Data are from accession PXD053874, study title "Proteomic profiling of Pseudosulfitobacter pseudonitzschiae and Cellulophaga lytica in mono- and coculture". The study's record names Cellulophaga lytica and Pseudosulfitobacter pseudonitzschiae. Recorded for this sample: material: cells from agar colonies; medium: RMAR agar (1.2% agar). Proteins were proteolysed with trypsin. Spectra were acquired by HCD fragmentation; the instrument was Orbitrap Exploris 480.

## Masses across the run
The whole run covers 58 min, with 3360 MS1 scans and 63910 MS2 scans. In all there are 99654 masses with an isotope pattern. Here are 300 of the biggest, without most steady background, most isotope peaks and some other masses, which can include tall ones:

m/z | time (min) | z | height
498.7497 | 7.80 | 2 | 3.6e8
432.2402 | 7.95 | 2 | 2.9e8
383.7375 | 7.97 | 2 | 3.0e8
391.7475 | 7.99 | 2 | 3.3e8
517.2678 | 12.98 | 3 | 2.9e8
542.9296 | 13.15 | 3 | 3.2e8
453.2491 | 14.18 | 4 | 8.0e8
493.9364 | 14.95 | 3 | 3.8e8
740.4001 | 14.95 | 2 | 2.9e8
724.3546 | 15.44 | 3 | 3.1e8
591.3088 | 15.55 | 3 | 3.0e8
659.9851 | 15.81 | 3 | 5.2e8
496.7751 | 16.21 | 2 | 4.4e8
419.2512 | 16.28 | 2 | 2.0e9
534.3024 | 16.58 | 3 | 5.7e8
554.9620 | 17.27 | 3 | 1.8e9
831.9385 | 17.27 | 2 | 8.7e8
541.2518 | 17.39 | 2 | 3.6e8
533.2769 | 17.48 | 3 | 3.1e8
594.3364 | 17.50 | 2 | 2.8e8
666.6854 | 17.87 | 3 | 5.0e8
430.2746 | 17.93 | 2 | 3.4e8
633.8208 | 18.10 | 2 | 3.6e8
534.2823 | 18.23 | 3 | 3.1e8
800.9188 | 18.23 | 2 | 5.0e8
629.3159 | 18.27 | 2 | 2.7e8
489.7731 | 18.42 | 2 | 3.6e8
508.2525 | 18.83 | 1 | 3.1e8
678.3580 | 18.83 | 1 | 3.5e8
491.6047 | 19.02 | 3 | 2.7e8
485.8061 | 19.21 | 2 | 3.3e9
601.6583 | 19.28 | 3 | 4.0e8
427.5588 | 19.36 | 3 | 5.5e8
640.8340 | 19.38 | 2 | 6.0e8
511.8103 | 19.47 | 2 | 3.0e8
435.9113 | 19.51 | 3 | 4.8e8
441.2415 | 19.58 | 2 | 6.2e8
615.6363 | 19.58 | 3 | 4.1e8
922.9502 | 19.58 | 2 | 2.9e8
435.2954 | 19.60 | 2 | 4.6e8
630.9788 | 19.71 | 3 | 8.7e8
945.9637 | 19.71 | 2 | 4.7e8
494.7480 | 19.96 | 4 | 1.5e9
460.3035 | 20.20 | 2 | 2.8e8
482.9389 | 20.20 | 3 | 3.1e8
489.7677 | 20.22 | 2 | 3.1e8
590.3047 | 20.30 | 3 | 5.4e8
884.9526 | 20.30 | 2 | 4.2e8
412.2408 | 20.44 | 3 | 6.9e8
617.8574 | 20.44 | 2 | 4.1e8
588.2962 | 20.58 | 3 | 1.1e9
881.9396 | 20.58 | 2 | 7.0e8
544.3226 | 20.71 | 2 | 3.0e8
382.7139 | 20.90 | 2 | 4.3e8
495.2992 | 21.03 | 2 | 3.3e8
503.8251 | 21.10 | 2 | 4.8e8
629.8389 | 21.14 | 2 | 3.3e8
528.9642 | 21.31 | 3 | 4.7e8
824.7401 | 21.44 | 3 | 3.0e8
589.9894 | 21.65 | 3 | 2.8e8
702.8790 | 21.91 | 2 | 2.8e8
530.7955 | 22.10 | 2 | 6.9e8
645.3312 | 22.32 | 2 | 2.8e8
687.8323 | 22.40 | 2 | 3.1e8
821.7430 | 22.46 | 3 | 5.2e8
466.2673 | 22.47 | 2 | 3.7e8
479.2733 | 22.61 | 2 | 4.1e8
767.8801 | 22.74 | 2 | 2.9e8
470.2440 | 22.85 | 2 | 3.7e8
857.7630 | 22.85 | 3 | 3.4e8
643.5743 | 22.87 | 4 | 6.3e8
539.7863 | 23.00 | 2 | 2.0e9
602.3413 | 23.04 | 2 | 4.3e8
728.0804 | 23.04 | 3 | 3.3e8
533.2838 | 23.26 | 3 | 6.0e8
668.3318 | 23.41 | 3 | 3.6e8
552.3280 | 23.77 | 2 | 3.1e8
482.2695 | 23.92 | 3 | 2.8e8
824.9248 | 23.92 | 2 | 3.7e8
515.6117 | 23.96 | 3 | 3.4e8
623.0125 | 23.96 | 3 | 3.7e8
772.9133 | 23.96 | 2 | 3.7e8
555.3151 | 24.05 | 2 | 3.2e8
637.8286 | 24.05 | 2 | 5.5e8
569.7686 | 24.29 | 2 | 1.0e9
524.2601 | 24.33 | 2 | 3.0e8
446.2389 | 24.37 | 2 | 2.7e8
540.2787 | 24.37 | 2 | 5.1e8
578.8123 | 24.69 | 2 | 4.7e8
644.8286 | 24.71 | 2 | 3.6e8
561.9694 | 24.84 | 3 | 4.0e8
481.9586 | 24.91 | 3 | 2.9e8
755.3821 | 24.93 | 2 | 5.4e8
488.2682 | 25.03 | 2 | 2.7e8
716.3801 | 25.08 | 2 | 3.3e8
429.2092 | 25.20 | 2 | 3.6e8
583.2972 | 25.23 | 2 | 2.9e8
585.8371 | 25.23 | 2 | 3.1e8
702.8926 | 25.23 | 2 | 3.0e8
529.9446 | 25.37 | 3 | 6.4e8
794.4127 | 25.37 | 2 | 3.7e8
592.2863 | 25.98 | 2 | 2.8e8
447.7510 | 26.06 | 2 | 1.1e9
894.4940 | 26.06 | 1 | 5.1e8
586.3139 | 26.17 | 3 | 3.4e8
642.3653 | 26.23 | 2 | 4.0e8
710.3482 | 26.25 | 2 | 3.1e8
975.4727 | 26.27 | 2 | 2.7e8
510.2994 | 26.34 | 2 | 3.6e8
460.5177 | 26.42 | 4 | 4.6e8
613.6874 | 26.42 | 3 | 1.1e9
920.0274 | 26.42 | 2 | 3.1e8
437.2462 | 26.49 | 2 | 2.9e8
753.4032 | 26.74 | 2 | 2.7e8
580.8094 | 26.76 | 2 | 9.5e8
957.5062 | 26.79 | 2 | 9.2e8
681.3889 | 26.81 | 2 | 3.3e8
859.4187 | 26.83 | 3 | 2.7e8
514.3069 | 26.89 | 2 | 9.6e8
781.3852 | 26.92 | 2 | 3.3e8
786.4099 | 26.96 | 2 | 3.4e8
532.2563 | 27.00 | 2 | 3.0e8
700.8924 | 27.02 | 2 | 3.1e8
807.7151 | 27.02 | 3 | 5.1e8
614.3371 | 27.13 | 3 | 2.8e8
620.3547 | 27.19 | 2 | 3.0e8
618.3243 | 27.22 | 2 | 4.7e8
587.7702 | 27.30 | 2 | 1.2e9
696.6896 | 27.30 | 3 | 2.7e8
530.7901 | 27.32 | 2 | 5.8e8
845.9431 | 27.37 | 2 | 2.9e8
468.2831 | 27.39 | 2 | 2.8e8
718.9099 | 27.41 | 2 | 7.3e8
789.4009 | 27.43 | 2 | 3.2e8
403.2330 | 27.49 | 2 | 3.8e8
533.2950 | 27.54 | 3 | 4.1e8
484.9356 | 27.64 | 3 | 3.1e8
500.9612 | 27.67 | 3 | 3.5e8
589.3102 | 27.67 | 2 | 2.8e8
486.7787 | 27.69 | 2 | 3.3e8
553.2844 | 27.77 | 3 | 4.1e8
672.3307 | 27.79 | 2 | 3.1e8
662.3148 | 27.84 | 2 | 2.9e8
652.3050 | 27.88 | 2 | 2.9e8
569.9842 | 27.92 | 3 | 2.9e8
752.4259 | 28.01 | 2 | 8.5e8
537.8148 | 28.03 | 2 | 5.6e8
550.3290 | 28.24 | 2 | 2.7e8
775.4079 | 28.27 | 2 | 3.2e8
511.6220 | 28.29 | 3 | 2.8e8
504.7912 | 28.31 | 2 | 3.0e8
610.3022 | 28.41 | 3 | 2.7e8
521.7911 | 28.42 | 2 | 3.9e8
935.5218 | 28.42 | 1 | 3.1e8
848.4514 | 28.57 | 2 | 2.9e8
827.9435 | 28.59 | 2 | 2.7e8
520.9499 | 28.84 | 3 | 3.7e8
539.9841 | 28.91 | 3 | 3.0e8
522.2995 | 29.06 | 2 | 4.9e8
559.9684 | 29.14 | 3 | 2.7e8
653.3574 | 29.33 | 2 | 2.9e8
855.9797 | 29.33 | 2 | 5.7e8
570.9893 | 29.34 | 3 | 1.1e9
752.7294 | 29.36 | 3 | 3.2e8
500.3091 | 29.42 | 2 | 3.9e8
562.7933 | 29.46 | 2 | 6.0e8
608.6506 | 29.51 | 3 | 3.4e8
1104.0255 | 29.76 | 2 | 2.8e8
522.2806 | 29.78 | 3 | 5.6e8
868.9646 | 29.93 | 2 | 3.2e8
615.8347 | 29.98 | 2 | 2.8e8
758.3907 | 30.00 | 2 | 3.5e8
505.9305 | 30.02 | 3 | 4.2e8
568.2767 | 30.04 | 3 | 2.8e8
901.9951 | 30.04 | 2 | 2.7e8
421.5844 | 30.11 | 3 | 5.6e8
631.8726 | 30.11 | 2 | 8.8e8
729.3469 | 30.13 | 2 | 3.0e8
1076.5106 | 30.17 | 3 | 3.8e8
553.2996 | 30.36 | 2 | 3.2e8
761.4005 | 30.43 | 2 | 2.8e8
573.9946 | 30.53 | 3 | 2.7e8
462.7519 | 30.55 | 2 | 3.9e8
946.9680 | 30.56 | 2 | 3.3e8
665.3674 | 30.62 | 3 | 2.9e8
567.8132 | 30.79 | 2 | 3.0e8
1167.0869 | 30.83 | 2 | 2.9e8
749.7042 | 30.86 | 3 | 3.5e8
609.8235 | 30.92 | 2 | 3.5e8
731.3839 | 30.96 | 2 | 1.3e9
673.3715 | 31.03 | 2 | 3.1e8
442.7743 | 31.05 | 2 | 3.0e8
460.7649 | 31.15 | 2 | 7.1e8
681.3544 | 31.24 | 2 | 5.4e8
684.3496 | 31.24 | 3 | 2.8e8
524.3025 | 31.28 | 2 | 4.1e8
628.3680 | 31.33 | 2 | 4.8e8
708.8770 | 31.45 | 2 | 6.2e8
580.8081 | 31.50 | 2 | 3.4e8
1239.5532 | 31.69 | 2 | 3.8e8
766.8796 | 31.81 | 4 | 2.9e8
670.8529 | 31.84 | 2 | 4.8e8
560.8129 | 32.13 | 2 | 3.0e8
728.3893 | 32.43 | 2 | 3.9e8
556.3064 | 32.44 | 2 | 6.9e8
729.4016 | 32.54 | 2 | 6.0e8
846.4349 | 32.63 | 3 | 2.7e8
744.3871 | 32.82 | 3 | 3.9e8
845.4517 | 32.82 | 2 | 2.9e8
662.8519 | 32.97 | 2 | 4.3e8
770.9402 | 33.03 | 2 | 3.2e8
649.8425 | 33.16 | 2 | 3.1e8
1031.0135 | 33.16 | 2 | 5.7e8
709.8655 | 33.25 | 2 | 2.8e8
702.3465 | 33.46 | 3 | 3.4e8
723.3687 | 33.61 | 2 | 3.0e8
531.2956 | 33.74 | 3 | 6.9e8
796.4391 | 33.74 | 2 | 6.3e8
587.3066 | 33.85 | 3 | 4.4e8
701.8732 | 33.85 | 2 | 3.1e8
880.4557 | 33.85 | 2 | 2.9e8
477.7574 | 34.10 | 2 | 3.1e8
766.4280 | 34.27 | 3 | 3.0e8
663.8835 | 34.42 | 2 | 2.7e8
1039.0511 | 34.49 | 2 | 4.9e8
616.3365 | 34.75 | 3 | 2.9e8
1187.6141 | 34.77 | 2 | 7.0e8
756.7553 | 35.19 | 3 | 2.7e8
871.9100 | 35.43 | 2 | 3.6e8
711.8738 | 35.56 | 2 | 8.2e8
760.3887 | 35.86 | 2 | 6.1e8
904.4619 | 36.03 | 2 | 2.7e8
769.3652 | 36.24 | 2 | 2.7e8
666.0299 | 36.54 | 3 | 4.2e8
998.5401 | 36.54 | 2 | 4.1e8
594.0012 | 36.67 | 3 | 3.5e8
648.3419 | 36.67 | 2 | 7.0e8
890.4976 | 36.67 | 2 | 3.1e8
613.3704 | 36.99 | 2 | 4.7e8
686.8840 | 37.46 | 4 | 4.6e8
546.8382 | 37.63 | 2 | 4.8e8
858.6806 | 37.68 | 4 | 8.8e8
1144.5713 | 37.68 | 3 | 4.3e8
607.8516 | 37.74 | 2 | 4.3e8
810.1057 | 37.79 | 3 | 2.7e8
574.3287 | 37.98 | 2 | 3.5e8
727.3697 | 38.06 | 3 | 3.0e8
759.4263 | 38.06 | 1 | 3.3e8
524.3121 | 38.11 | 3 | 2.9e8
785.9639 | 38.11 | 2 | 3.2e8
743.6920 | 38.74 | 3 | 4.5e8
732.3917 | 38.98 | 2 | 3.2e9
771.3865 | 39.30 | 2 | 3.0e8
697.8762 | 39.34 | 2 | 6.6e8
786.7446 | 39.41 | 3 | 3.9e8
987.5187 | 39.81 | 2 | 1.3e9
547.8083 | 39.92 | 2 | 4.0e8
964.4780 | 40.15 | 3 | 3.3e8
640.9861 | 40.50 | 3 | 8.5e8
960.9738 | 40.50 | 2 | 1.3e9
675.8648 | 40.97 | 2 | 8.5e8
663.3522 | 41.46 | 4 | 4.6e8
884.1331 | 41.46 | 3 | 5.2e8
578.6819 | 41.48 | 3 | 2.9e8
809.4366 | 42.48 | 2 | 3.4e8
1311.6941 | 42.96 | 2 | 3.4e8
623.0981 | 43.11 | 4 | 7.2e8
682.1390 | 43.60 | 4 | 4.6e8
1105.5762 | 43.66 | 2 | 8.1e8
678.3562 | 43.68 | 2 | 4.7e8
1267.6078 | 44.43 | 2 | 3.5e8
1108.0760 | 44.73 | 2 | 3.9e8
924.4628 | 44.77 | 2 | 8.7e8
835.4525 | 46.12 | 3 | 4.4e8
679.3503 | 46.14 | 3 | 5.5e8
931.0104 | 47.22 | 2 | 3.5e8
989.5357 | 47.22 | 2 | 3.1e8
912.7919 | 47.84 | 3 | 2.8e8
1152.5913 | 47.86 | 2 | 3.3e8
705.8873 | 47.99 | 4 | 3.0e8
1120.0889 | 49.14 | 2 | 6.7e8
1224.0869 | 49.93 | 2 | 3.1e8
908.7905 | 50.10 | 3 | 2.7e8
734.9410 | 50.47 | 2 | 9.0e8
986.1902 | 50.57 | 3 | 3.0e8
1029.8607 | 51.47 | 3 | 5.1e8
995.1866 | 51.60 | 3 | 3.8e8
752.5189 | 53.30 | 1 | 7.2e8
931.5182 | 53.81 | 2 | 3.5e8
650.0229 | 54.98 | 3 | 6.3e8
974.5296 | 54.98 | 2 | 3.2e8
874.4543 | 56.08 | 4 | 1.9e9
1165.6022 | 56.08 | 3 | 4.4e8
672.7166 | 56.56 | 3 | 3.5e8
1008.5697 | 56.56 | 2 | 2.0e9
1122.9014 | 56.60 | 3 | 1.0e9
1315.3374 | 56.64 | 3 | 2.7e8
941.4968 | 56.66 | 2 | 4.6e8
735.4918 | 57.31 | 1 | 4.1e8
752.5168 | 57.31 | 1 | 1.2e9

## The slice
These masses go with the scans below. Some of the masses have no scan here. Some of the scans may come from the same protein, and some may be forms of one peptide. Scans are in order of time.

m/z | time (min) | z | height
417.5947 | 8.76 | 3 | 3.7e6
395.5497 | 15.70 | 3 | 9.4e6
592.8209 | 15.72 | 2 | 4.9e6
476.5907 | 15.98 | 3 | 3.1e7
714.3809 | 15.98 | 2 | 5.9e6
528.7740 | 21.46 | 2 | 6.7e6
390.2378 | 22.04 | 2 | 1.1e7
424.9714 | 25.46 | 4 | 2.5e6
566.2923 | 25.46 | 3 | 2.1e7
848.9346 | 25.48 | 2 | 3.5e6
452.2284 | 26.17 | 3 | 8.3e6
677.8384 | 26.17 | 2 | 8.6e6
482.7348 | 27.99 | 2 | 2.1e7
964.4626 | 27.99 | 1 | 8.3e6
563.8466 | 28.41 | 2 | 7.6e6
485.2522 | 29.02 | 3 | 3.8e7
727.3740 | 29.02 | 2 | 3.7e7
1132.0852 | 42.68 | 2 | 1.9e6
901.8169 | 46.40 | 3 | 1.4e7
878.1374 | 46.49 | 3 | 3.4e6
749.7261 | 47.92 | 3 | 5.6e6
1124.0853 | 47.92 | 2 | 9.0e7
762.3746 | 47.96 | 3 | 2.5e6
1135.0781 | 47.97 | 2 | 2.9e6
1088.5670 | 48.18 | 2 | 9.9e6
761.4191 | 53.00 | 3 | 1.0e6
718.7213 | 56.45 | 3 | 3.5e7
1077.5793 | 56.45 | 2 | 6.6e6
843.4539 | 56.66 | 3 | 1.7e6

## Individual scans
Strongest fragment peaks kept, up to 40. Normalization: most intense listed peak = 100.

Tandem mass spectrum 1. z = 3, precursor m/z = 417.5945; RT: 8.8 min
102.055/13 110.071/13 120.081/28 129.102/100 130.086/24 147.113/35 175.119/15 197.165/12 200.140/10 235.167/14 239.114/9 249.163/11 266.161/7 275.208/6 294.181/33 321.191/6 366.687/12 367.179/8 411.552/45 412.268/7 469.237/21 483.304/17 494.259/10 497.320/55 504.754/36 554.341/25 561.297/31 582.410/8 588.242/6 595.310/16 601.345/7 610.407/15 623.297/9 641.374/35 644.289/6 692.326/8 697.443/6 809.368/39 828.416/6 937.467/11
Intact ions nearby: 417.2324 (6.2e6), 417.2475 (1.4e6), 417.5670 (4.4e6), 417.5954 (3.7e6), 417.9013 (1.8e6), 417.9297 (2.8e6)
Fragment matches: 147.11 y1+ +K | 275.21 y2+ +K | 412.27 y3+ +H | 483.30 y4+ +A | 554.34 y5+ +A | 641.37 y6+ +S | 321.19 y6++ | 497.32 b4+ | 249.16 b4++ | 610.41 b5+ +L | 697.44 b6+ +S | 129.10 y1-H2O+ | 130.09 y1-NH3+ | 582.41 a5+ | 110.07 immonium H
Shortlist:
* IRVQLSAAHKK (confident, 99%)

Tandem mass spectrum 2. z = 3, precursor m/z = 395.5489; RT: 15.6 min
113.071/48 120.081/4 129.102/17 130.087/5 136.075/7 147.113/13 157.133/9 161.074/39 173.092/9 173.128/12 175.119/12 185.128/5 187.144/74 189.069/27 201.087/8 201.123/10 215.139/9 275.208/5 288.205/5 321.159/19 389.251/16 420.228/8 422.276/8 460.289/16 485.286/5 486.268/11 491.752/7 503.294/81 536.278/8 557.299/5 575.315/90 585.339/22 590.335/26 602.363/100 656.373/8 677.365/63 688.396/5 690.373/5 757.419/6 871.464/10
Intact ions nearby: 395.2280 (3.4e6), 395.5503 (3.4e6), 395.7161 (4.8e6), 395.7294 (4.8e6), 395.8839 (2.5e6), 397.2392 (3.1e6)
Fragment matches: 147.11 y1+ +K | 275.21 y2+ +K | 422.28 y3+ +F | 585.34 y4+ +Y | 656.37 y5+ +A | 757.42 y6+ +T | 871.46 y7+ +N | 536.28 y9++ +AE | 185.13 b2+ +LA | 129.10 y1-H2O+ | 130.09 y1-NH3+ | 491.75 y8-H2O++ | 157.13 a2+ | 120.08 immonium F | 136.08 immonium Y
Shortlist:
* LAENTAYFKK (probable, 90%)

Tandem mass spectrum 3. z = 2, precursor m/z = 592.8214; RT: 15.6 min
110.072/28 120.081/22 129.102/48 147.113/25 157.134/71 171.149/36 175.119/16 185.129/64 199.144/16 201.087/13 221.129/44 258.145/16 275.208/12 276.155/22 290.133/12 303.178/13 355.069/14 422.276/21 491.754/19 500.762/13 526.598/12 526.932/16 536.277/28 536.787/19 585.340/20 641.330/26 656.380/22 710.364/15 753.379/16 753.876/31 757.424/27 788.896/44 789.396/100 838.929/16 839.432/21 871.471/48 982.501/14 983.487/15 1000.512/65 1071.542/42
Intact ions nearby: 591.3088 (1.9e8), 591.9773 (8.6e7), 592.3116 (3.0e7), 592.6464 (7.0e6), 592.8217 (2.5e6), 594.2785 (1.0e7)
The same neutral mass as scan 2, in a different charge state and at about the same time. Shared peaks include that scan's y1+, y2+, y3+, y4+, y5+, y6+, y7+ and y9++.
Fragment matches: 147.11 y1+ +K | 275.21 y2+ +K | 422.28 y3+ +F | 585.34 y4+ +Y | 656.38 y5+ +A | 757.42 y6+ +T | 871.47 y7+ +N | 1000.51 y8+ +E | 500.76 y8++ | 1071.54 y9+ +A | 536.28 y9++ | 185.13 b2+ +LA | 129.10 y1-H2O+ | 982.50 y8-H2O+ | 983.49 y8-NH3+ | 491.75 y8-H2O++ | 157.13 a2+ | 201.09 internal AE | 120.08 immonium F
Shortlist:
* LAENTAYFKK (confident, 99%)

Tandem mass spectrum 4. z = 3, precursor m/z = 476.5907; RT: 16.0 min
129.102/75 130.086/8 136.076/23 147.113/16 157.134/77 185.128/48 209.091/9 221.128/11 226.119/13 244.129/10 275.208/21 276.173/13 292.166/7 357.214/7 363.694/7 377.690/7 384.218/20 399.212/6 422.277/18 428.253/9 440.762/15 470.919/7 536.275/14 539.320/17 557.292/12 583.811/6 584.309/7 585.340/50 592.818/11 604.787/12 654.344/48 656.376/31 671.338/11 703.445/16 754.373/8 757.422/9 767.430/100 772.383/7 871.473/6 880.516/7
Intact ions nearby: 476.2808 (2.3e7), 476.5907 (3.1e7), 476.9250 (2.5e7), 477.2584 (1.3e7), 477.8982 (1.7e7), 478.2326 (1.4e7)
Against scan 3, the neutral mass is about 243.12 Da heavier. The peaks in common include that scan's y1+, y2+, y3+, y4+, y5+, y6+, y7+ and y9++. Shifted by that mass: that scan's b2+ to 428.25 (b4+ here).
Fragment matches: 147.11 y1+ +K | 275.21 y2+ +K | 422.28 y3+ +F | 585.34 y4+ +Y | 656.38 y5+ +A | 757.42 y6+ +T | 871.47 y7+ +N | 536.28 y9++ +AE | 592.82 y10++ +L | 244.13 b2+ +DK | 357.21 b3+ +L | 428.25 b4+ +A | 557.29 b5+ +E | 671.34 b6+ +N | 772.38 b7+ +T | 129.10 y1-H2O+ | 130.09 y1-NH3+ | 583.81 y10-H2O++ | 584.31 y10-NH3++ | 226.12 b2-H2O+ | 754.37 b7-H2O+ | 377.69 b7-H2O++ | 470.92 precursor-NH3+++ | 136.08 immonium Y
Shortlist:
* DKLAENTAYFKK (confident, 99%)

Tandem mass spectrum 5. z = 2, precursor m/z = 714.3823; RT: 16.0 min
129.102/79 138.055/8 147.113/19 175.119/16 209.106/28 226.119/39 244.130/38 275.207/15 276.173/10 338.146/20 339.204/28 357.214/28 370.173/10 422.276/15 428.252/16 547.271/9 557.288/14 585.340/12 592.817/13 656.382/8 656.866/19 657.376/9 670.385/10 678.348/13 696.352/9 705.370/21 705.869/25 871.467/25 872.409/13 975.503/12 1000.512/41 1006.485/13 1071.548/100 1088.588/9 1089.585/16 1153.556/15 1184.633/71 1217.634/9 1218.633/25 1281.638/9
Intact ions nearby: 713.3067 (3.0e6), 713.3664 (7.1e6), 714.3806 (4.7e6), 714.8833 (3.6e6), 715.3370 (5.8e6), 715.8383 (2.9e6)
Same neutral mass as scan 4, at another charge and at about the same time. Recurring here: scan 4's b5+, y1+, y2+, y3+, y4+, y5+, y7+ and y10++.
Fragment matches: 147.11 y1+ +K | 275.21 y2+ +K | 422.28 y3+ +F | 585.34 y4+ +Y | 656.38 y5+ +A | 871.47 y7+ +NT | 1000.51 y8+ +E | 1071.55 y9+ +A | 1184.63 y10+ +L | 592.82 y10++ | 656.87 y11++ +K | 244.13 b2+ +DK | 357.21 b3+ +L | 428.25 b4+ +A | 557.29 b5+ +E | 1006.49 b9+ | 1153.56 b10+ +F | 1281.64 b11+ +K | 129.10 y1-H2O+ | 226.12 b2-H2O+ | 339.20 b3-H2O+ | 705.37 precursor-H2O++ | 705.87 precursor-NH3++ | 276.17 internal FK
Shortlist:
* DKLAENTAYFKK (confident, 99%)

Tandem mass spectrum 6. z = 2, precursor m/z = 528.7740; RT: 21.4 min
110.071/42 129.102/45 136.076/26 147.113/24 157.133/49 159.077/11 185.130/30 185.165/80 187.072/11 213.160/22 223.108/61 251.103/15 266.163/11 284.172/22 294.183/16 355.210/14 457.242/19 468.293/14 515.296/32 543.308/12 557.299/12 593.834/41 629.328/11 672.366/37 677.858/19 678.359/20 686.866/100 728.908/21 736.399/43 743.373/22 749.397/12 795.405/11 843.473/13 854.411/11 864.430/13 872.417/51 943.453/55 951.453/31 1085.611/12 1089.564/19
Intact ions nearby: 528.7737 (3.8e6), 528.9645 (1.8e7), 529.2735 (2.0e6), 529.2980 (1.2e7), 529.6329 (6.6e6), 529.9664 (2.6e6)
Against scan 2, the neutral mass is about 128.09 Da lighter. Recurring here: that scan's b2+ and y1+. Moved by the same mass: scan 2's y3+ to 294.18 (y2+ here), y4+ to 457.24 (y3+ here), y6+ to 629.33 (y5+ here), y7+ to 743.37 (y6+ here).
Fragment matches: 147.11 y1+ +K | 294.18 y2+ +F | 457.24 y3+ +Y | 629.33 y5+ +TA | 743.37 y6+ +N | 872.42 y7+ +E | 943.45 y8+ +A | 185.13 b2+ +LA | 129.10 y1-H2O+ | 854.41 y7-H2O+ | 157.13 a2+ | 136.08 immonium Y
Shortlist:
* LAENTAYFK (confident, 99%)
Looks chimeric with: IVGETGGKDFILAHK/3 at m/z 528.96, with 213.16 b2+ | 284.17 y2+ | 355.21 y3+ | 468.29 y4+ | 843.47 y7+ | 1085.61 y10+

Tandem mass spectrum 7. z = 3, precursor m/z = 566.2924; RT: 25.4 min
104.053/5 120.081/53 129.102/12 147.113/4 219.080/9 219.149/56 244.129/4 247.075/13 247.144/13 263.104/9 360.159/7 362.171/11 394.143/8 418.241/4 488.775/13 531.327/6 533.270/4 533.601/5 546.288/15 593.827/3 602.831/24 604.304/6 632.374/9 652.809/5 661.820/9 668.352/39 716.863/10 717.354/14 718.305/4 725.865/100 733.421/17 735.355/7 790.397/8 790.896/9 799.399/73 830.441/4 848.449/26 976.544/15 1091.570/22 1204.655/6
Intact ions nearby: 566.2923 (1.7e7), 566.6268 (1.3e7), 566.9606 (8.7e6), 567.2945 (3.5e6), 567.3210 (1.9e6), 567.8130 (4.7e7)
Fragment matches: 147.11 y1+ +K | 418.24 y3+ +RD | 531.33 y4+ +L | 632.37 y5+ +T | 733.42 y6+ +T | 848.45 y7+ +D | 976.54 y8+ +K | 488.78 y8++ | 1091.57 y9+ +D | 546.29 y9++ | 1204.66 y10+ +L | 602.83 y10++ | 668.35 y11++ +M | 725.87 y12++ +D | 799.40 y13++ +F | 533.27 y13+++ | 247.14 b2+ +VF | 362.17 b3+ +D | 129.10 y1-H2O+ | 244.13 y2-H2O+ | 830.44 y7-H2O+ | 593.83 y10-H2O++ | 716.86 y12-H2O++ | 717.35 y12-NH3++ | 790.40 y13-H2O++ | 219.15 a2+ | 219.08 internal DM-CO | 247.08 internal DM | 263.10 internal FD | 360.16 internal DML | 394.14 internal FDM | 104.05 immonium M | 120.08 immonium F | 533.60 y13+++ 13C | 790.90 y13-H2O++ 13C
Shortlist:
* VFDMLDKDTTLRDK (confident, 99%)

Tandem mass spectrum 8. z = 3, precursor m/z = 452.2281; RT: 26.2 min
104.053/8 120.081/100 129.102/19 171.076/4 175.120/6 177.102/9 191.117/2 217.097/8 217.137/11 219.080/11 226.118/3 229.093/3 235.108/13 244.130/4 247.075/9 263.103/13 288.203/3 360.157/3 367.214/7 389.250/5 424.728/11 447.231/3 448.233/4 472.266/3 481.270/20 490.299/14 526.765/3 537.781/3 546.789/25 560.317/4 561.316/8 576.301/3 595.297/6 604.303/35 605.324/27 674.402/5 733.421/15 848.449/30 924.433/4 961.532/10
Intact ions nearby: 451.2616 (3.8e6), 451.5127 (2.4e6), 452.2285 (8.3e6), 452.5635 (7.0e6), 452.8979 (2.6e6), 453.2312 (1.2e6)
Fragment matches: 175.12 y1+ +R | 288.20 y2+ +L | 389.25 y3+ +T | 490.30 y4+ +T | 605.32 y5+ +D | 733.42 y6+ +K | 367.21 y6++ | 848.45 y7+ +D | 424.73 y7++ | 961.53 y8+ +L | 481.27 y8++ | 546.79 y9++ +M | 604.30 y10++ +D | 263.10 b2+ +FD | 472.27 y8-H2O++ | 537.78 y9-H2O++ | 595.30 y10-H2O++ | 235.11 a2+ | 219.08 internal DM-CO | 244.13 internal DK | 247.08 internal DM | 360.16 internal DML | 104.05 immonium M | 120.08 immonium F
Shortlist:
* FDMLDKDTTLR (confident, 99%)

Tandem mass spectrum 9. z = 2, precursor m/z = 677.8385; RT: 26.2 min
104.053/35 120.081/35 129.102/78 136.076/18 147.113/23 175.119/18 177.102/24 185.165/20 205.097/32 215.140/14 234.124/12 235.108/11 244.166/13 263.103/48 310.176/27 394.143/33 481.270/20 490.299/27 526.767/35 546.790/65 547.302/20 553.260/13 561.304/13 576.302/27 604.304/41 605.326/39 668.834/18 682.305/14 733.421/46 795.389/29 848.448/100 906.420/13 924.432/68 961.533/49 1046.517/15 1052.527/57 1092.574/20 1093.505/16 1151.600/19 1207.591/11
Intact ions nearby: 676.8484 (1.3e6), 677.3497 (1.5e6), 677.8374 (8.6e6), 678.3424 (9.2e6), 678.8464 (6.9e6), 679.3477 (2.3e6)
The same neutral mass as scan 8, in a different charge state and at about the same time. Shared peaks include that scan's y4+, y5+, y6+, y7+, y8+, y8++, y9++ and y10++.
Fragment matches: 175.12 y1+ +R | 490.30 y4+ +TTL | 605.33 y5+ +D | 733.42 y6+ +K | 848.45 y7+ +D | 961.53 y8+ +L | 481.27 y8++ | 1092.57 y9+ +M | 546.79 y9++ | 1207.59 y10+ +D | 604.30 y10++ | 263.10 b2+ +FD | 394.14 b3+ +M | 235.11 a2+ | 668.83 precursor-H2O++ | 215.14 internal TL | 104.05 immonium M | 120.08 immonium F
Shortlist:
* FDMLDKDTTLR (confident, 99%)

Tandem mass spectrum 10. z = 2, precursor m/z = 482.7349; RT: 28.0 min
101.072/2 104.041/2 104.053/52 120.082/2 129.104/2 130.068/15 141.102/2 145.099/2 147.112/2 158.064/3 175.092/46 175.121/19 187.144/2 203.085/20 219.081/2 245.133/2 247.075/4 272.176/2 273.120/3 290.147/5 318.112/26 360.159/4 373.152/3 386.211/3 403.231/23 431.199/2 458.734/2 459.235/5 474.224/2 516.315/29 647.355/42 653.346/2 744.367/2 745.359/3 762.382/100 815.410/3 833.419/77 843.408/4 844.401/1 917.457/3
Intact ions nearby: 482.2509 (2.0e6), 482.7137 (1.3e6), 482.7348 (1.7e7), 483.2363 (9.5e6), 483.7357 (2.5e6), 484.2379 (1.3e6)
Fragment matches: 175.12 y1+ +R | 290.15 y2+ +D | 403.23 y3+ +L | 516.32 y4+ +L | 647.36 y5+ +M | 762.38 y6+ +D | 833.42 y7+ +A | 203.09 b2+ +MA | 318.11 b3+ +D | 273.12 y2-NH3+ | 744.37 y6-H2O+ | 745.36 y6-NH3+ | 815.41 y7-H2O+ | 175.09 a2+ | 474.22 precursor-NH3++ | 219.08 internal DM-CO | 245.13 internal ML | 247.08 internal DM | 360.16 internal DML | 431.20 internal ADML | 104.05 immonium M
Shortlist:
* MADMLLDR (confident, 99%)

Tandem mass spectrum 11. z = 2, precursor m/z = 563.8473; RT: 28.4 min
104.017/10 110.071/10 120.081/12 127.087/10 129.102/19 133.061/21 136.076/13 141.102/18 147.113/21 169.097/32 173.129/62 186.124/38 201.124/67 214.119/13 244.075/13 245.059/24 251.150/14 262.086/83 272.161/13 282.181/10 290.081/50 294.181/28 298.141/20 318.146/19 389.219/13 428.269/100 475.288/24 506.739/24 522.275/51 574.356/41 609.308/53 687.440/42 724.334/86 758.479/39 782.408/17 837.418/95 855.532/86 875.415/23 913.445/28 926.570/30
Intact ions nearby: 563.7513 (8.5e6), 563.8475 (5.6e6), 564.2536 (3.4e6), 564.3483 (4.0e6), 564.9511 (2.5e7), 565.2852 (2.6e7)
Fragment matches: 147.11 y1+ +K | 475.29 y5+ | 574.36 y6+ +V | 687.44 y7+ +I | 758.48 y8+ +A | 855.53 y9+ +P | 428.27 y9++ | 926.57 y10+ +A | 201.12 b2+ +SL | 272.16 b3+ +A | 129.10 y1-H2O+ | 173.13 a2+ | 282.18 internal LAP
Shortlist:
* SLAPAIVGASIK (confident, 99%)

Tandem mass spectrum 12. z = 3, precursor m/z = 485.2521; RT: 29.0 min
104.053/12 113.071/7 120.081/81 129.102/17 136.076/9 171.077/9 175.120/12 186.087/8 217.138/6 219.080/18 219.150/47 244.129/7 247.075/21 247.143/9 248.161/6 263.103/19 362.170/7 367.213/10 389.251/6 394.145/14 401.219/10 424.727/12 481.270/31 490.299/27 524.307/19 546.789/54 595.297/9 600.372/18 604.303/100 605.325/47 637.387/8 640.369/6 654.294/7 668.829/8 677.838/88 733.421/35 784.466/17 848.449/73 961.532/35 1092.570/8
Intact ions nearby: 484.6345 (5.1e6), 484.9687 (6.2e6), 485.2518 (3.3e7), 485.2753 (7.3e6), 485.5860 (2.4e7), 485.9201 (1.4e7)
Relative to scan 8, the neutral mass is about 99.07 Da heavier. Recurring here: scan 8's y6+, y6++, y7+, y7++, y8+, y8++, y9++ and y10++. Shifted by that mass: scan 8's b2+ to 362.17 (b3+ here).
Fragment matches: 175.12 y1+ +R | 389.25 y3+ +TL | 490.30 y4+ +T | 605.33 y5+ +D | 733.42 y6+ +K | 367.21 y6++ | 848.45 y7+ +D | 424.73 y7++ | 961.53 y8+ +L | 481.27 y8++ | 1092.57 y9+ +M | 546.79 y9++ | 604.30 y10++ +D | 677.84 y11++ +F | 247.14 b2+ +VF | 362.17 b3+ +D | 595.30 y10-H2O++ | 668.83 y11-H2O++ | 219.15 a2+ | 219.08 internal DM-CO | 244.13 internal DK | 247.08 internal DM | 263.10 internal FD | 394.15 internal FDM | 104.05 immonium M | 120.08 immonium F
Shortlist:
* VFDMLDKDTTLR (confident, 99%)

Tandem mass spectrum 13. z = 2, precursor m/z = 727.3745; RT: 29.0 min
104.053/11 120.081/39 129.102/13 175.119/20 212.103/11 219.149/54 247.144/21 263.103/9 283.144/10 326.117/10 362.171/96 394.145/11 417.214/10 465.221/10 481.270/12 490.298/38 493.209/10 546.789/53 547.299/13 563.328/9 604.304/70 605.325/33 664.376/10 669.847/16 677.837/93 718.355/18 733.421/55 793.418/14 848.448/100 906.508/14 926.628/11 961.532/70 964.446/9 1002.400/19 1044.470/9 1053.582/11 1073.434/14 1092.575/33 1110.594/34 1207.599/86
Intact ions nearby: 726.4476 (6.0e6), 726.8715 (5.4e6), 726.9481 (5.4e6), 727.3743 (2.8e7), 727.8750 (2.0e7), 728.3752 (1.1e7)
Same neutral mass as scan 12, in a different charge state and at about the same time. The peaks in common include that scan's y6+, y7+, y8+, y8++, y9+, y9++, y10++ and y11++.
Fragment matches: 175.12 y1+ +R | 490.30 y4+ +TTL | 605.33 y5+ +D | 733.42 y6+ +K | 848.45 y7+ +D | 961.53 y8+ +L | 481.27 y8++ | 1092.58 y9+ +M | 546.79 y9++ | 1207.60 y10+ +D | 604.30 y10++ | 677.84 y11++ +F | 247.14 b2+ +VF | 362.17 b3+ +D | 493.21 b4+ +M | 964.45 b8+ | 219.15 a2+ | 465.22 a4+ | 263.10 internal FD | 394.15 internal FDM | 104.05 immonium M | 120.08 immonium F
Shortlist:
* VFDMLDKDTTLR (confident, 99%)

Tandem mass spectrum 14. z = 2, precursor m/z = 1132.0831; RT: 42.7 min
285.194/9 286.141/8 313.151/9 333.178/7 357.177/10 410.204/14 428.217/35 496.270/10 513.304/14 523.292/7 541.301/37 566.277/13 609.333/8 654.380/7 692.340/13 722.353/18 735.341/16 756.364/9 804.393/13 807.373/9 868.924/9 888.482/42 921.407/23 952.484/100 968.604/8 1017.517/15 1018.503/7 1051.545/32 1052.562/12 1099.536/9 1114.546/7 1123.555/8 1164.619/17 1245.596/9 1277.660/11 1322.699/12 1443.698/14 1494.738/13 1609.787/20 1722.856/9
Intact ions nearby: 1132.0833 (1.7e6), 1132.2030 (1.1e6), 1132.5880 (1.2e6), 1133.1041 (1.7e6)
Fragment matches: 333.18 y3+ +DAK | 609.33 y5+ +LY | 756.36 y6+ +M[+15.9949] | 952.48 y8+ +PV | 1051.55 y9+ +V | 1164.62 y10+ +I | 1322.70 y12+ +SA | 1494.74 y14+ +GD | 1609.79 y15+ +D | 1722.86 y16+ +I | 428.22 b5+ | 541.30 b6+ +I | 654.38 b7+ +I | 1099.54 b12+ | 888.48 y8-CH4SO+ | 410.20 b5-H2O+ | 523.29 b6-H2O+ | 513.30 a6+ | 1123.56 precursor-NH3++ | 286.14 internal GLD | 357.18 internal AGLD | 735.34 internal PVM[+15.9949]LYD
Shortlist:
* AAGLDIIDGDSAIVPVM[+15.9949]LYDAK (confident, 99%)

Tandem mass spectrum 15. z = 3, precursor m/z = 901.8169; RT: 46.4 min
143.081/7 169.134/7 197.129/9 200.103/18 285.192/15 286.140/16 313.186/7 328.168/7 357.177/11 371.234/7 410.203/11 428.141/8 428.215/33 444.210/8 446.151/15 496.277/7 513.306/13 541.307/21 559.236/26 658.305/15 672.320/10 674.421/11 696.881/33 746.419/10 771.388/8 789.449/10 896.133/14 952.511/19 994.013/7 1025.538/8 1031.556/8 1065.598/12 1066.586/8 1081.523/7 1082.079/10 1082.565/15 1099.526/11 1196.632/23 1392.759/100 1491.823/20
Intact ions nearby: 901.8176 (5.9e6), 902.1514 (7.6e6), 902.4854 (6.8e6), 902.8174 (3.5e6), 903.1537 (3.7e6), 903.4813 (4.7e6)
Compared with scan 14, this peptide measures about 440.28 Da heavier. The peaks in common include scan 14's b5+, b6+ and b12+. Shifted by that mass: that scan's y6+ to 1196.63 (y10+ here), y8+ to 1392.76 (y12+ here), y9+ to 1491.82 (y13+ here).
Fragment matches: 674.42 y6+ | 789.45 y7+ +D | 952.51 y8+ +Y | 1065.60 y9+ +L | 1196.63 y10+ +M | 1392.76 y12+ +PV | 696.88 y12++ | 1491.82 y13+ +V | 746.42 y13++ | 1025.54 y19++ | 1082.08 y20++ +I | 143.08 b2+ +AA | 200.10 b3+ +G | 313.19 b4+ +L | 428.22 b5+ +D | 541.31 b6+ +I | 1099.53 b12+ | 410.20 b5-H2O+ | 1081.52 b12-H2O+ | 285.19 a4+ | 513.31 a6+ | 896.13 precursor-NH3+++ | 169.13 internal VP-CO | 197.13 internal VP | 286.14 internal GLD | 328.17 internal PVM | 357.18 internal AGLD
Shortlist:
* AAGLDIIDGDSAIVPVMLYDAKLSQK (confident, 99%)

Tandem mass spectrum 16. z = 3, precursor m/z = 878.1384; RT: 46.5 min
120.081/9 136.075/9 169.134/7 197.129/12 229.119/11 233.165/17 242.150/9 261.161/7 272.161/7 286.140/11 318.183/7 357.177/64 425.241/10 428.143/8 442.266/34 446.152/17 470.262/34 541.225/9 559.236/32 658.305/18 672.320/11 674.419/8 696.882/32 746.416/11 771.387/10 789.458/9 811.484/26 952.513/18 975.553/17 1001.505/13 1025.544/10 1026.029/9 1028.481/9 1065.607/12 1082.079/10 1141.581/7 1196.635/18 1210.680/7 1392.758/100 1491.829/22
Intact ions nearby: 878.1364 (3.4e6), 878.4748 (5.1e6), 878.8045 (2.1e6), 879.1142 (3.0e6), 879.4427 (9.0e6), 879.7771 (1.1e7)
Against scan 15, the neutral mass is about 71.04 Da lighter. Recurring here: scan 15's y9+, y10+, y12+, y12++, y13+, y13++, y19++ and y20++. Shifted by that mass: that scan's b4+ to 242.15 (b3+ here), b5+ to 357.18 (b4+ here), b6+ to 470.26 (b5+ here), b12+ to 1028.48 (b11+ here).
Fragment matches: 674.42 y6+ | 789.46 y7+ +D | 952.51 y8+ +Y | 1065.61 y9+ +L | 1196.64 y10+ +M | 1392.76 y12+ +PV | 696.88 y12++ | 1491.83 y13+ +V | 746.42 y13++ | 1025.54 y19++ | 1082.08 y20++ +I | 242.15 b3+ +AGL | 357.18 b4+ +D | 470.26 b5+ +I | 1028.48 b11+ | 1141.58 b12+ +I | 442.27 a5+ | 169.13 internal VP-CO | 197.13 internal VP | 229.12 internal LD | 272.16 internal SAI | 286.14 internal GLD | 136.08 immonium Y
Shortlist:
* AGLDIIDGDSAIVPVMLYDAKLSQK (confident, 99%)

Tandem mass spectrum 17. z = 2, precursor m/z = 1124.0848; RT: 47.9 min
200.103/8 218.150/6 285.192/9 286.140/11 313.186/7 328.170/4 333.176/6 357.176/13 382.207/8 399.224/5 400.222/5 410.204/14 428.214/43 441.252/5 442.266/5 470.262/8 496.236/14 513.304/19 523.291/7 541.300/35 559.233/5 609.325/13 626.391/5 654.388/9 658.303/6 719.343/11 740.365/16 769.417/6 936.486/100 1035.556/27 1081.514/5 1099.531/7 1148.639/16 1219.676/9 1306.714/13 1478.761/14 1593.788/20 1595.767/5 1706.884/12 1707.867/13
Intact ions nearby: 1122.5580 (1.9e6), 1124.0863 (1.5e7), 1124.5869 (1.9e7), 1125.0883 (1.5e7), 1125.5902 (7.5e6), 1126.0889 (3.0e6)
Against scan 14, the neutral mass is about 16.00 Da lighter. Shared peaks include that scan's b5+, b6+, b7+, b12+, y3+ and y5+. Shifted by that mass: that scan's y6+ to 740.37, y8+ to 936.49, y9+ to 1035.56, y10+ to 1148.64, y12+ to 1306.71.
Fragment matches: 218.15 y2+ +AK | 333.18 y3+ +D | 496.24 y4+ +Y | 609.33 y5+ +L | 740.37 y6+ +M | 936.49 y8+ +PV | 1035.56 y9+ +V | 1148.64 y10+ +I | 1219.68 y11+ +A | 1306.71 y12+ +S | 1478.76 y14+ +GD | 1593.79 y15+ +D | 1706.88 y16+ +I | 200.10 b3+ +AAG | 313.19 b4+ +L | 428.21 b5+ +D | 541.30 b6+ +I | 654.39 b7+ +I | 769.42 b8+ +D | 1099.53 b12+ | 410.20 b5-H2O+ | 523.29 b6-H2O+ | 1081.51 b12-H2O+ | 285.19 a4+ | 400.22 a5+ | 513.30 a6+ | 626.39 a7+ | 286.14 internal GLD | 328.17 internal PVM | 357.18 internal AGLD | 399.22 internal GLDI | 441.25 internal PVML | 719.34 internal PVMLYD
Shortlist:
* AAGLDIIDGDSAIVPVMLYDAK (confident, 99%)

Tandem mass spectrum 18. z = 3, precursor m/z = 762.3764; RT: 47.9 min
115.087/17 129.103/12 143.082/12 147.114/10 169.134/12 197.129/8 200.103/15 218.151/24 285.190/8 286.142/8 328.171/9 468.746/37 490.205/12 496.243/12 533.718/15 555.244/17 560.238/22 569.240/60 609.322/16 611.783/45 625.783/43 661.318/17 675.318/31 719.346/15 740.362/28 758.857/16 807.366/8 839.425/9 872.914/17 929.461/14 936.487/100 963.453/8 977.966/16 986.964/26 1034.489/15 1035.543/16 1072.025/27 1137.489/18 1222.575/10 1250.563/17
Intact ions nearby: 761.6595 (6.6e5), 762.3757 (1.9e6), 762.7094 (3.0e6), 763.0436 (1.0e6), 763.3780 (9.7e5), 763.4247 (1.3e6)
Against scan 17, the neutral mass is about 37.95 Da heavier. Recurring here: scan 17's b3+, y2+, y4+, y5+, y6+, y8+ and y9+. Moved by the same mass: that scan's b12+ to 1137.49.
Fragment matches: 147.11 y1+ +K | 218.15 y2+ +A | 496.24 y4+ +YD | 609.32 y5+ +L | 740.36 y6+ +M | 839.43 y7+ +V | 936.49 y8+ +P | 468.75 y8++ | 1035.54 y9+ +V | 758.86 y14++ | 872.91 y16++ +ID | 929.46 y17++ +I | 986.96 y18++ +D | 1072.03 y20++ +GL | 143.08 b2+ +AA | 200.10 b3+ +G | 1137.49 b12+ | 1250.56 b13+ +I | 129.10 y1-H2O+ | 807.37 y15-H2O++ | 977.97 y18-H2O++ | 1034.49 y19-H2O++ | 115.09 a2+ | 169.13 internal VP-CO | 197.13 internal VP | 286.14 internal GLD | 328.17 internal PVM | 719.35 internal PVMLYD
Shortlist:
* AAGLDIIDGDSAIVPVMLYDAK and a calcium ion in place of two protons (+37.947 Da), position not fixed by the fragments (probable, 90%)

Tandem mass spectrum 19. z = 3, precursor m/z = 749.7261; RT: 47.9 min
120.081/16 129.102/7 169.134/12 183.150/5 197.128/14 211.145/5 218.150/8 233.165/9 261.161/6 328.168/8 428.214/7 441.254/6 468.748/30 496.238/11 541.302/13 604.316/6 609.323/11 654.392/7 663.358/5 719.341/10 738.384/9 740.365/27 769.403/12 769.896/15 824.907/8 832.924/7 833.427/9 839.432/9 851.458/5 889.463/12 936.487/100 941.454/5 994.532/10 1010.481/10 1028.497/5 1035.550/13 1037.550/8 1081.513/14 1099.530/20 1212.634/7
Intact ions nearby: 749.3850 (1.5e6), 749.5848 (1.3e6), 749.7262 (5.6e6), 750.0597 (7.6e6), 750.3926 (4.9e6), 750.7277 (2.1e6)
The same neutral mass as scan 17, at another charge and at about the same time. Shared peaks include scan 17's b8+, b12+, y2+, y4+, y5+, y6+, y8+ and y9+.
Fragment matches: 218.15 y2+ +AK | 496.24 y4+ +YD | 609.32 y5+ +L | 740.37 y6+ +M | 839.43 y7+ +V | 936.49 y8+ +P | 468.75 y8++ | 1035.55 y9+ +V | 428.21 b5+ | 541.30 b6+ +I | 654.39 b7+ +I | 769.40 b8+ +D | 941.45 b10+ +GD | 1028.50 b11+ +S | 1099.53 b12+ +A | 1212.63 b13+ +I | 129.10 y1-H2O+ | 1010.48 b11-H2O+ | 1081.51 b12-H2O+ | 169.13 internal VP-CO | 197.13 internal VP | 328.17 internal PVM | 441.25 internal PVML | 604.32 internal PVMLY | 719.34 internal PVMLYD
Shortlist:
* AAGLDIIDGDSAIVPVMLYDAK (confident, 99%)

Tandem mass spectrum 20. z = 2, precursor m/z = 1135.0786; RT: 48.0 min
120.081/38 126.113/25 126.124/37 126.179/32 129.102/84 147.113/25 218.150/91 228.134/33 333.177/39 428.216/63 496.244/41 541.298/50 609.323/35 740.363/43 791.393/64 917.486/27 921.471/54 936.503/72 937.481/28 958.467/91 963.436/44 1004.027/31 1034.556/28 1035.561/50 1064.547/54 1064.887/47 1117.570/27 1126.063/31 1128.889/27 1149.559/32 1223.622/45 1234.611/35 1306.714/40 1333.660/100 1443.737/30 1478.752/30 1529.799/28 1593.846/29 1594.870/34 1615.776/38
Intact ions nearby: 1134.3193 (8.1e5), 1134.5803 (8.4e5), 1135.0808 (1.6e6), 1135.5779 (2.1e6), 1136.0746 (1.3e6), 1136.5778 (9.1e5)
Against scan 19, this peptide measures about 21.99 Da heavier. Recurring here: scan 19's b5+, b6+, y2+, y4+, y5+, y6+, y8+ and y9+. Moved by the same mass: that scan's b8+ to 791.39, b10+ to 963.44, b13+ to 1234.61.
Fragment matches: 147.11 y1+ +K | 218.15 y2+ +A | 333.18 y3+ +D | 496.24 y4+ +Y | 609.32 y5+ +L | 740.36 y6+ +M | 936.50 y8+ +PV | 1035.56 y9+ +V | 1306.71 y12+ +SAI | 1478.75 y14+ +GD | 1615.78 y15+ +D[+21.9819] | 921.47 y17++ +II | 428.22 b5+ | 541.30 b6+ +I | 791.39 b8+ +ID[+21.9819] | 963.44 b10+ +GD | 1234.61 b13+ +SAI | 1333.66 b14+ +V | 1529.80 b16+ +PV | 129.10 y1-H2O+ | 1126.06 precursor-H2O++
Shortlist:
* AAGLDIIDGDSAIVPVMLYDAK and a sodium ion in place of a proton (+21.982 Da), position not fixed by the fragments (probable, 90%)

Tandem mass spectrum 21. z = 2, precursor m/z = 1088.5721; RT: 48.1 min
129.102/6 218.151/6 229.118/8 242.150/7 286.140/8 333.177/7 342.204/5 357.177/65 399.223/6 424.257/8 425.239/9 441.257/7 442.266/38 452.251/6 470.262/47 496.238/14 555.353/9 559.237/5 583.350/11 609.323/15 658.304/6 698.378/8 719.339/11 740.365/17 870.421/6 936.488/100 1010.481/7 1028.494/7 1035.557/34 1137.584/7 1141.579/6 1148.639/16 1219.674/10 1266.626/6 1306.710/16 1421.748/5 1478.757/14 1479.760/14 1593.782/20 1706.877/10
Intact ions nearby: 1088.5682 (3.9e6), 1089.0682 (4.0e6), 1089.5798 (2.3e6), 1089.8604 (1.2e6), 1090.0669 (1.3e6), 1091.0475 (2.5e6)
Relative to scan 17, the neutral mass is about 71.03 Da lighter. The peaks in common include scan 17's y8+, y9+, y10+, y11+, y12+, y14+, y15+ and y16+. Shifted by that mass: that scan's b7+ to 583.35 (b6+ here), b8+ to 698.38 (b7+ here), b12+ to 1028.49 (b11+ here).
Fragment matches: 218.15 y2+ +AK | 333.18 y3+ +D | 496.24 y4+ +Y | 609.32 y5+ +L | 740.37 y6+ +M | 936.49 y8+ +PV | 1035.56 y9+ +V | 1148.64 y10+ +I | 1219.67 y11+ +A | 1306.71 y12+ +S | 1421.75 y13+ +D | 1478.76 y14+ +G | 1593.78 y15+ +D | 1706.88 y16+ +I | 242.15 b3+ +AGL | 357.18 b4+ +D | 470.26 b5+ +I | 583.35 b6+ +I | 698.38 b7+ +D | 870.42 b9+ +GD | 1028.49 b11+ +SA | 1141.58 b12+ +I | 129.10 y1-H2O+ | 452.25 b5-H2O+ | 1010.48 b11-H2O+ | 442.27 a5+ | 555.35 a6+ | 229.12 internal LD | 286.14 internal GLD | 342.20 internal LDI | 399.22 internal GLDI | 441.26 internal PVML | 719.34 internal PVMLYD | 1479.76 y14+ 13C
Shortlist:
* AGLDIIDGDSAIVPVMLYDAK (confident, 99%)

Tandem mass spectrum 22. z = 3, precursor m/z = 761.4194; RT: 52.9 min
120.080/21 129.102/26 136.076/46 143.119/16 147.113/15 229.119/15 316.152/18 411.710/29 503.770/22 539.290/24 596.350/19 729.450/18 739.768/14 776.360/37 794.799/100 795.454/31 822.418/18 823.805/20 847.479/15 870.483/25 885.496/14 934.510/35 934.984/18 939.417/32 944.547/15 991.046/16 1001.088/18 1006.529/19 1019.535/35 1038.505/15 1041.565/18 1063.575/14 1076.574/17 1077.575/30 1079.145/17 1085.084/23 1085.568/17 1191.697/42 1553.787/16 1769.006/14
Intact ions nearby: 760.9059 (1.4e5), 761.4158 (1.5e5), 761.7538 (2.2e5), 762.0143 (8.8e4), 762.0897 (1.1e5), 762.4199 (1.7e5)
Fragment matches: 729.45 y7+ | 822.42 b7+ | 411.71 b7++ | 1006.53 b9+ +IA | 503.77 b9++ | 1077.58 b10+ +A | 539.29 b10++ | 1553.79 b14+ | 1019.54 b19++ | 1041.57 y10-NH3+ | 120.08 immonium F
Shortlist:
* KEHLDQAIAAFTEVGKELGII (probable, 90%)

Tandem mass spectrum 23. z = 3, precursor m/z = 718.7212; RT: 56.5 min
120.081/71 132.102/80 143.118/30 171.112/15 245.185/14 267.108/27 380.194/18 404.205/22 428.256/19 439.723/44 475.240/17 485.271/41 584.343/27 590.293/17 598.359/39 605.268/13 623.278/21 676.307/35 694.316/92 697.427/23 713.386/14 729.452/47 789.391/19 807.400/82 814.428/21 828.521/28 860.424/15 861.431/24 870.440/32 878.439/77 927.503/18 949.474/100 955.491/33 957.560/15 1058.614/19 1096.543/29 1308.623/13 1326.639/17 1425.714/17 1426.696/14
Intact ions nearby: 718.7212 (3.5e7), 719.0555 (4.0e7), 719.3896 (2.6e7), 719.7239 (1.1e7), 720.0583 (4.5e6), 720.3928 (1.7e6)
Compared with scan 22, this peptide measures about 128.09 Da lighter. Recurring here: that scan's y7+. Shifted by that mass, divided by the ion's charge: scan 22's b7+ to 694.32 (b6+ here), b9+ to 878.44 (b8+ here), b9++ to 439.72 (b8++ here), b10+ to 949.47 (b9+ here), b10++ to 475.24 (b9++ here).
Fragment matches: 132.10 y1+ +I | 245.19 y2+ +I | 729.45 y7+ | 828.52 y8+ +V | 957.56 y9+ +E | 1058.61 y10+ +T | 267.11 b2+ +EH | 380.19 b3+ +L | 623.28 b5+ +DQ | 694.32 b6+ +A | 807.40 b7+ +I | 404.21 b7++ | 878.44 b8+ +A | 439.72 b8++ | 949.47 b9+ +A | 475.24 b9++ | 1096.54 b10+ +F | 1326.64 b12+ +TE | 1425.71 b13+ +V | 870.44 b16++ +GKE | 955.49 b18++ +LG | 605.27 b5-H2O+ | 676.31 b6-H2O+ | 789.39 b7-H2O+ | 860.42 b8-H2O+ | 590.29 b11-H2O++ | 1308.62 b12-H2O+ | 861.43 b16-H2O++ | 143.12 internal LG-CO | 171.11 internal LG | 120.08 immonium F
Shortlist:
* EHLDQAIAAFTEVGKELGII (confident, 99%)

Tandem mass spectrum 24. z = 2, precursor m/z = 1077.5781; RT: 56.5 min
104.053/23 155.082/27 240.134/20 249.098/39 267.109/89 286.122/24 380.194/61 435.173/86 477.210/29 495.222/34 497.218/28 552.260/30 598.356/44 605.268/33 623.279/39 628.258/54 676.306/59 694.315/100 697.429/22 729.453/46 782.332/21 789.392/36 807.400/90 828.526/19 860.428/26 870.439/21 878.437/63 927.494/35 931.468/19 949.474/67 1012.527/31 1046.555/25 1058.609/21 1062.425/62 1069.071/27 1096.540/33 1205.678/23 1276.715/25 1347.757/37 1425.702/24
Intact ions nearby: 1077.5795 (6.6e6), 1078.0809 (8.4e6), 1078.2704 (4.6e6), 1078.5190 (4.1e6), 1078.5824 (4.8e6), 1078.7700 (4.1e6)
Same neutral mass as scan 23, at another charge and at about the same time. Shared peaks include that scan's b8+, b9+, b10+, b13+, b16++, y7+, y8+ and y10+.
Fragment matches: 729.45 y7+ | 828.53 y8+ +V | 1058.61 y10+ +TE | 1205.68 y11+ +F | 1276.72 y12+ +A | 1347.76 y13+ +A | 267.11 b2+ +EH | 380.19 b3+ +L | 495.22 b4+ +D | 623.28 b5+ +Q | 694.32 b6+ +A | 807.40 b7+ +I | 878.44 b8+ +A | 949.47 b9+ +A | 1096.54 b10+ +F | 1425.70 b13+ +TEV | 870.44 b16++ +GKE | 249.10 b2-H2O+ | 477.21 b4-H2O+ | 605.27 b5-H2O+ | 676.31 b6-H2O+ | 789.39 b7-H2O+ | 860.43 b8-H2O+ | 931.47 b9-H2O+ | 1069.07 precursor-NH3++
Shortlist:
* EHLDQAIAAFTEVGKELGII (confident, 99%)

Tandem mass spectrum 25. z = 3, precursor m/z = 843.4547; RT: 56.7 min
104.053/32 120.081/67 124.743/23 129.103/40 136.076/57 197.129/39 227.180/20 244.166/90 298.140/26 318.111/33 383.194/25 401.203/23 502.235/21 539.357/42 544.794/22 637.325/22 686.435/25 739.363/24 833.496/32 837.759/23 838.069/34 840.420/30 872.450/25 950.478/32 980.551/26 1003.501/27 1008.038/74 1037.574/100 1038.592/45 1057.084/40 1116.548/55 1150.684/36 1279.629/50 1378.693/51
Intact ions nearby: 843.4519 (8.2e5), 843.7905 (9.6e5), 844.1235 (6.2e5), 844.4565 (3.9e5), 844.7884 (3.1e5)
Fragment matches: 244.17 y2+ +PK | 539.36 y5+ +PVV | 686.44 y6+ +F | 833.50 y7+ +F | 980.55 y8+ +F | 1037.57 y9+ +G | 1150.68 y10+ +I | 318.11 b3+ +MAD | 502.24 b9++ | 1116.55 b10+ +I | 1279.63 b11+ +Y | 1378.69 b12+ +V | 129.10 y1-H2O+ | 197.13 internal PV | 104.05 immonium M | 120.08 immonium F | 136.08 immonium Y
Shortlist:
* MADMLLDRGIYVIGFFFPVVPK (confident, 99%)

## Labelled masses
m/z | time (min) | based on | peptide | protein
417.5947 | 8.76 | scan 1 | IRVQLSAAHKK | kbl
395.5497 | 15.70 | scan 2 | LAENTAYFKK | kbl
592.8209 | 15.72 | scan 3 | LAENTAYFKK | kbl
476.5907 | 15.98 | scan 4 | DKLAENTAYFKK | kbl
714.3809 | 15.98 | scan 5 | DKLAENTAYFKK | kbl
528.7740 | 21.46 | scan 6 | LAENTAYFK | kbl
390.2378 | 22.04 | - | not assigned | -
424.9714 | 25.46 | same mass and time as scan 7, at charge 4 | VFDMLDKDTTLRDK | kbl
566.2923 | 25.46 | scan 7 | VFDMLDKDTTLRDK | kbl
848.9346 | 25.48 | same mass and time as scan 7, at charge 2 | VFDMLDKDTTLRDK | kbl
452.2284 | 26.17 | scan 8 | FDMLDKDTTLR | kbl
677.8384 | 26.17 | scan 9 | FDMLDKDTTLR | kbl
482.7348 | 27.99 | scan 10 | MADMLLDR | kbl
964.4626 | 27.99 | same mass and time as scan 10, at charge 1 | MADMLLDR | kbl
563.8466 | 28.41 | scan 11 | SLAPAIVGASIK | kbl
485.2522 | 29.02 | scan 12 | VFDMLDKDTTLR | kbl
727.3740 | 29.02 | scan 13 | VFDMLDKDTTLR | kbl
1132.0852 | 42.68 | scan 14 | AAGLDIIDGDSAIVPVM[+15.9949]LYDAK | kbl
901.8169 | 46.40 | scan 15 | AAGLDIIDGDSAIVPVMLYDAKLSQK | kbl
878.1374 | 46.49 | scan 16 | AGLDIIDGDSAIVPVMLYDAKLSQK | kbl
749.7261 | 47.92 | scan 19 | AAGLDIIDGDSAIVPVMLYDAK | kbl
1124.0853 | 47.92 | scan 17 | AAGLDIIDGDSAIVPVMLYDAK | kbl
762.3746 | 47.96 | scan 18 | AAGLDIIDGDSAIVPVMLYDAK with a calcium ion in place of two protons (+37.947 Da) (unlocalised) | kbl
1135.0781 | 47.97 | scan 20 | AAGLDIIDGDSAIVPVMLYDAK, carrying a sodium ion in place of a proton (+21.982 Da) at an undetermined site | kbl
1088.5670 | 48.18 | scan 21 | AGLDIIDGDSAIVPVMLYDAK | kbl
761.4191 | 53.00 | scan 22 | KEHLDQAIAAFTEVGKELGII | kbl
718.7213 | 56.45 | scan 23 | EHLDQAIAAFTEVGKELGII | kbl
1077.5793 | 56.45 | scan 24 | EHLDQAIAAFTEVGKELGII | kbl
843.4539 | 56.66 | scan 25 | MADMLLDRGIYVIGFFFPVVPK | kbl

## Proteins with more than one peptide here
- Scans 1, 2, 3, 4, 5, 6, 7, 8, 9, 10, 11, 12, 13, 14, 15, 16, 17, 18, 19, 20, 21, 22, 23, 24 and 25: 16 peptides of 2-amino-3-ketobutyrate coenzyme A ligase (kbl, F0RGP3). These scans cover residues 276-311, 315-362 and 367-397 of its 397 residues.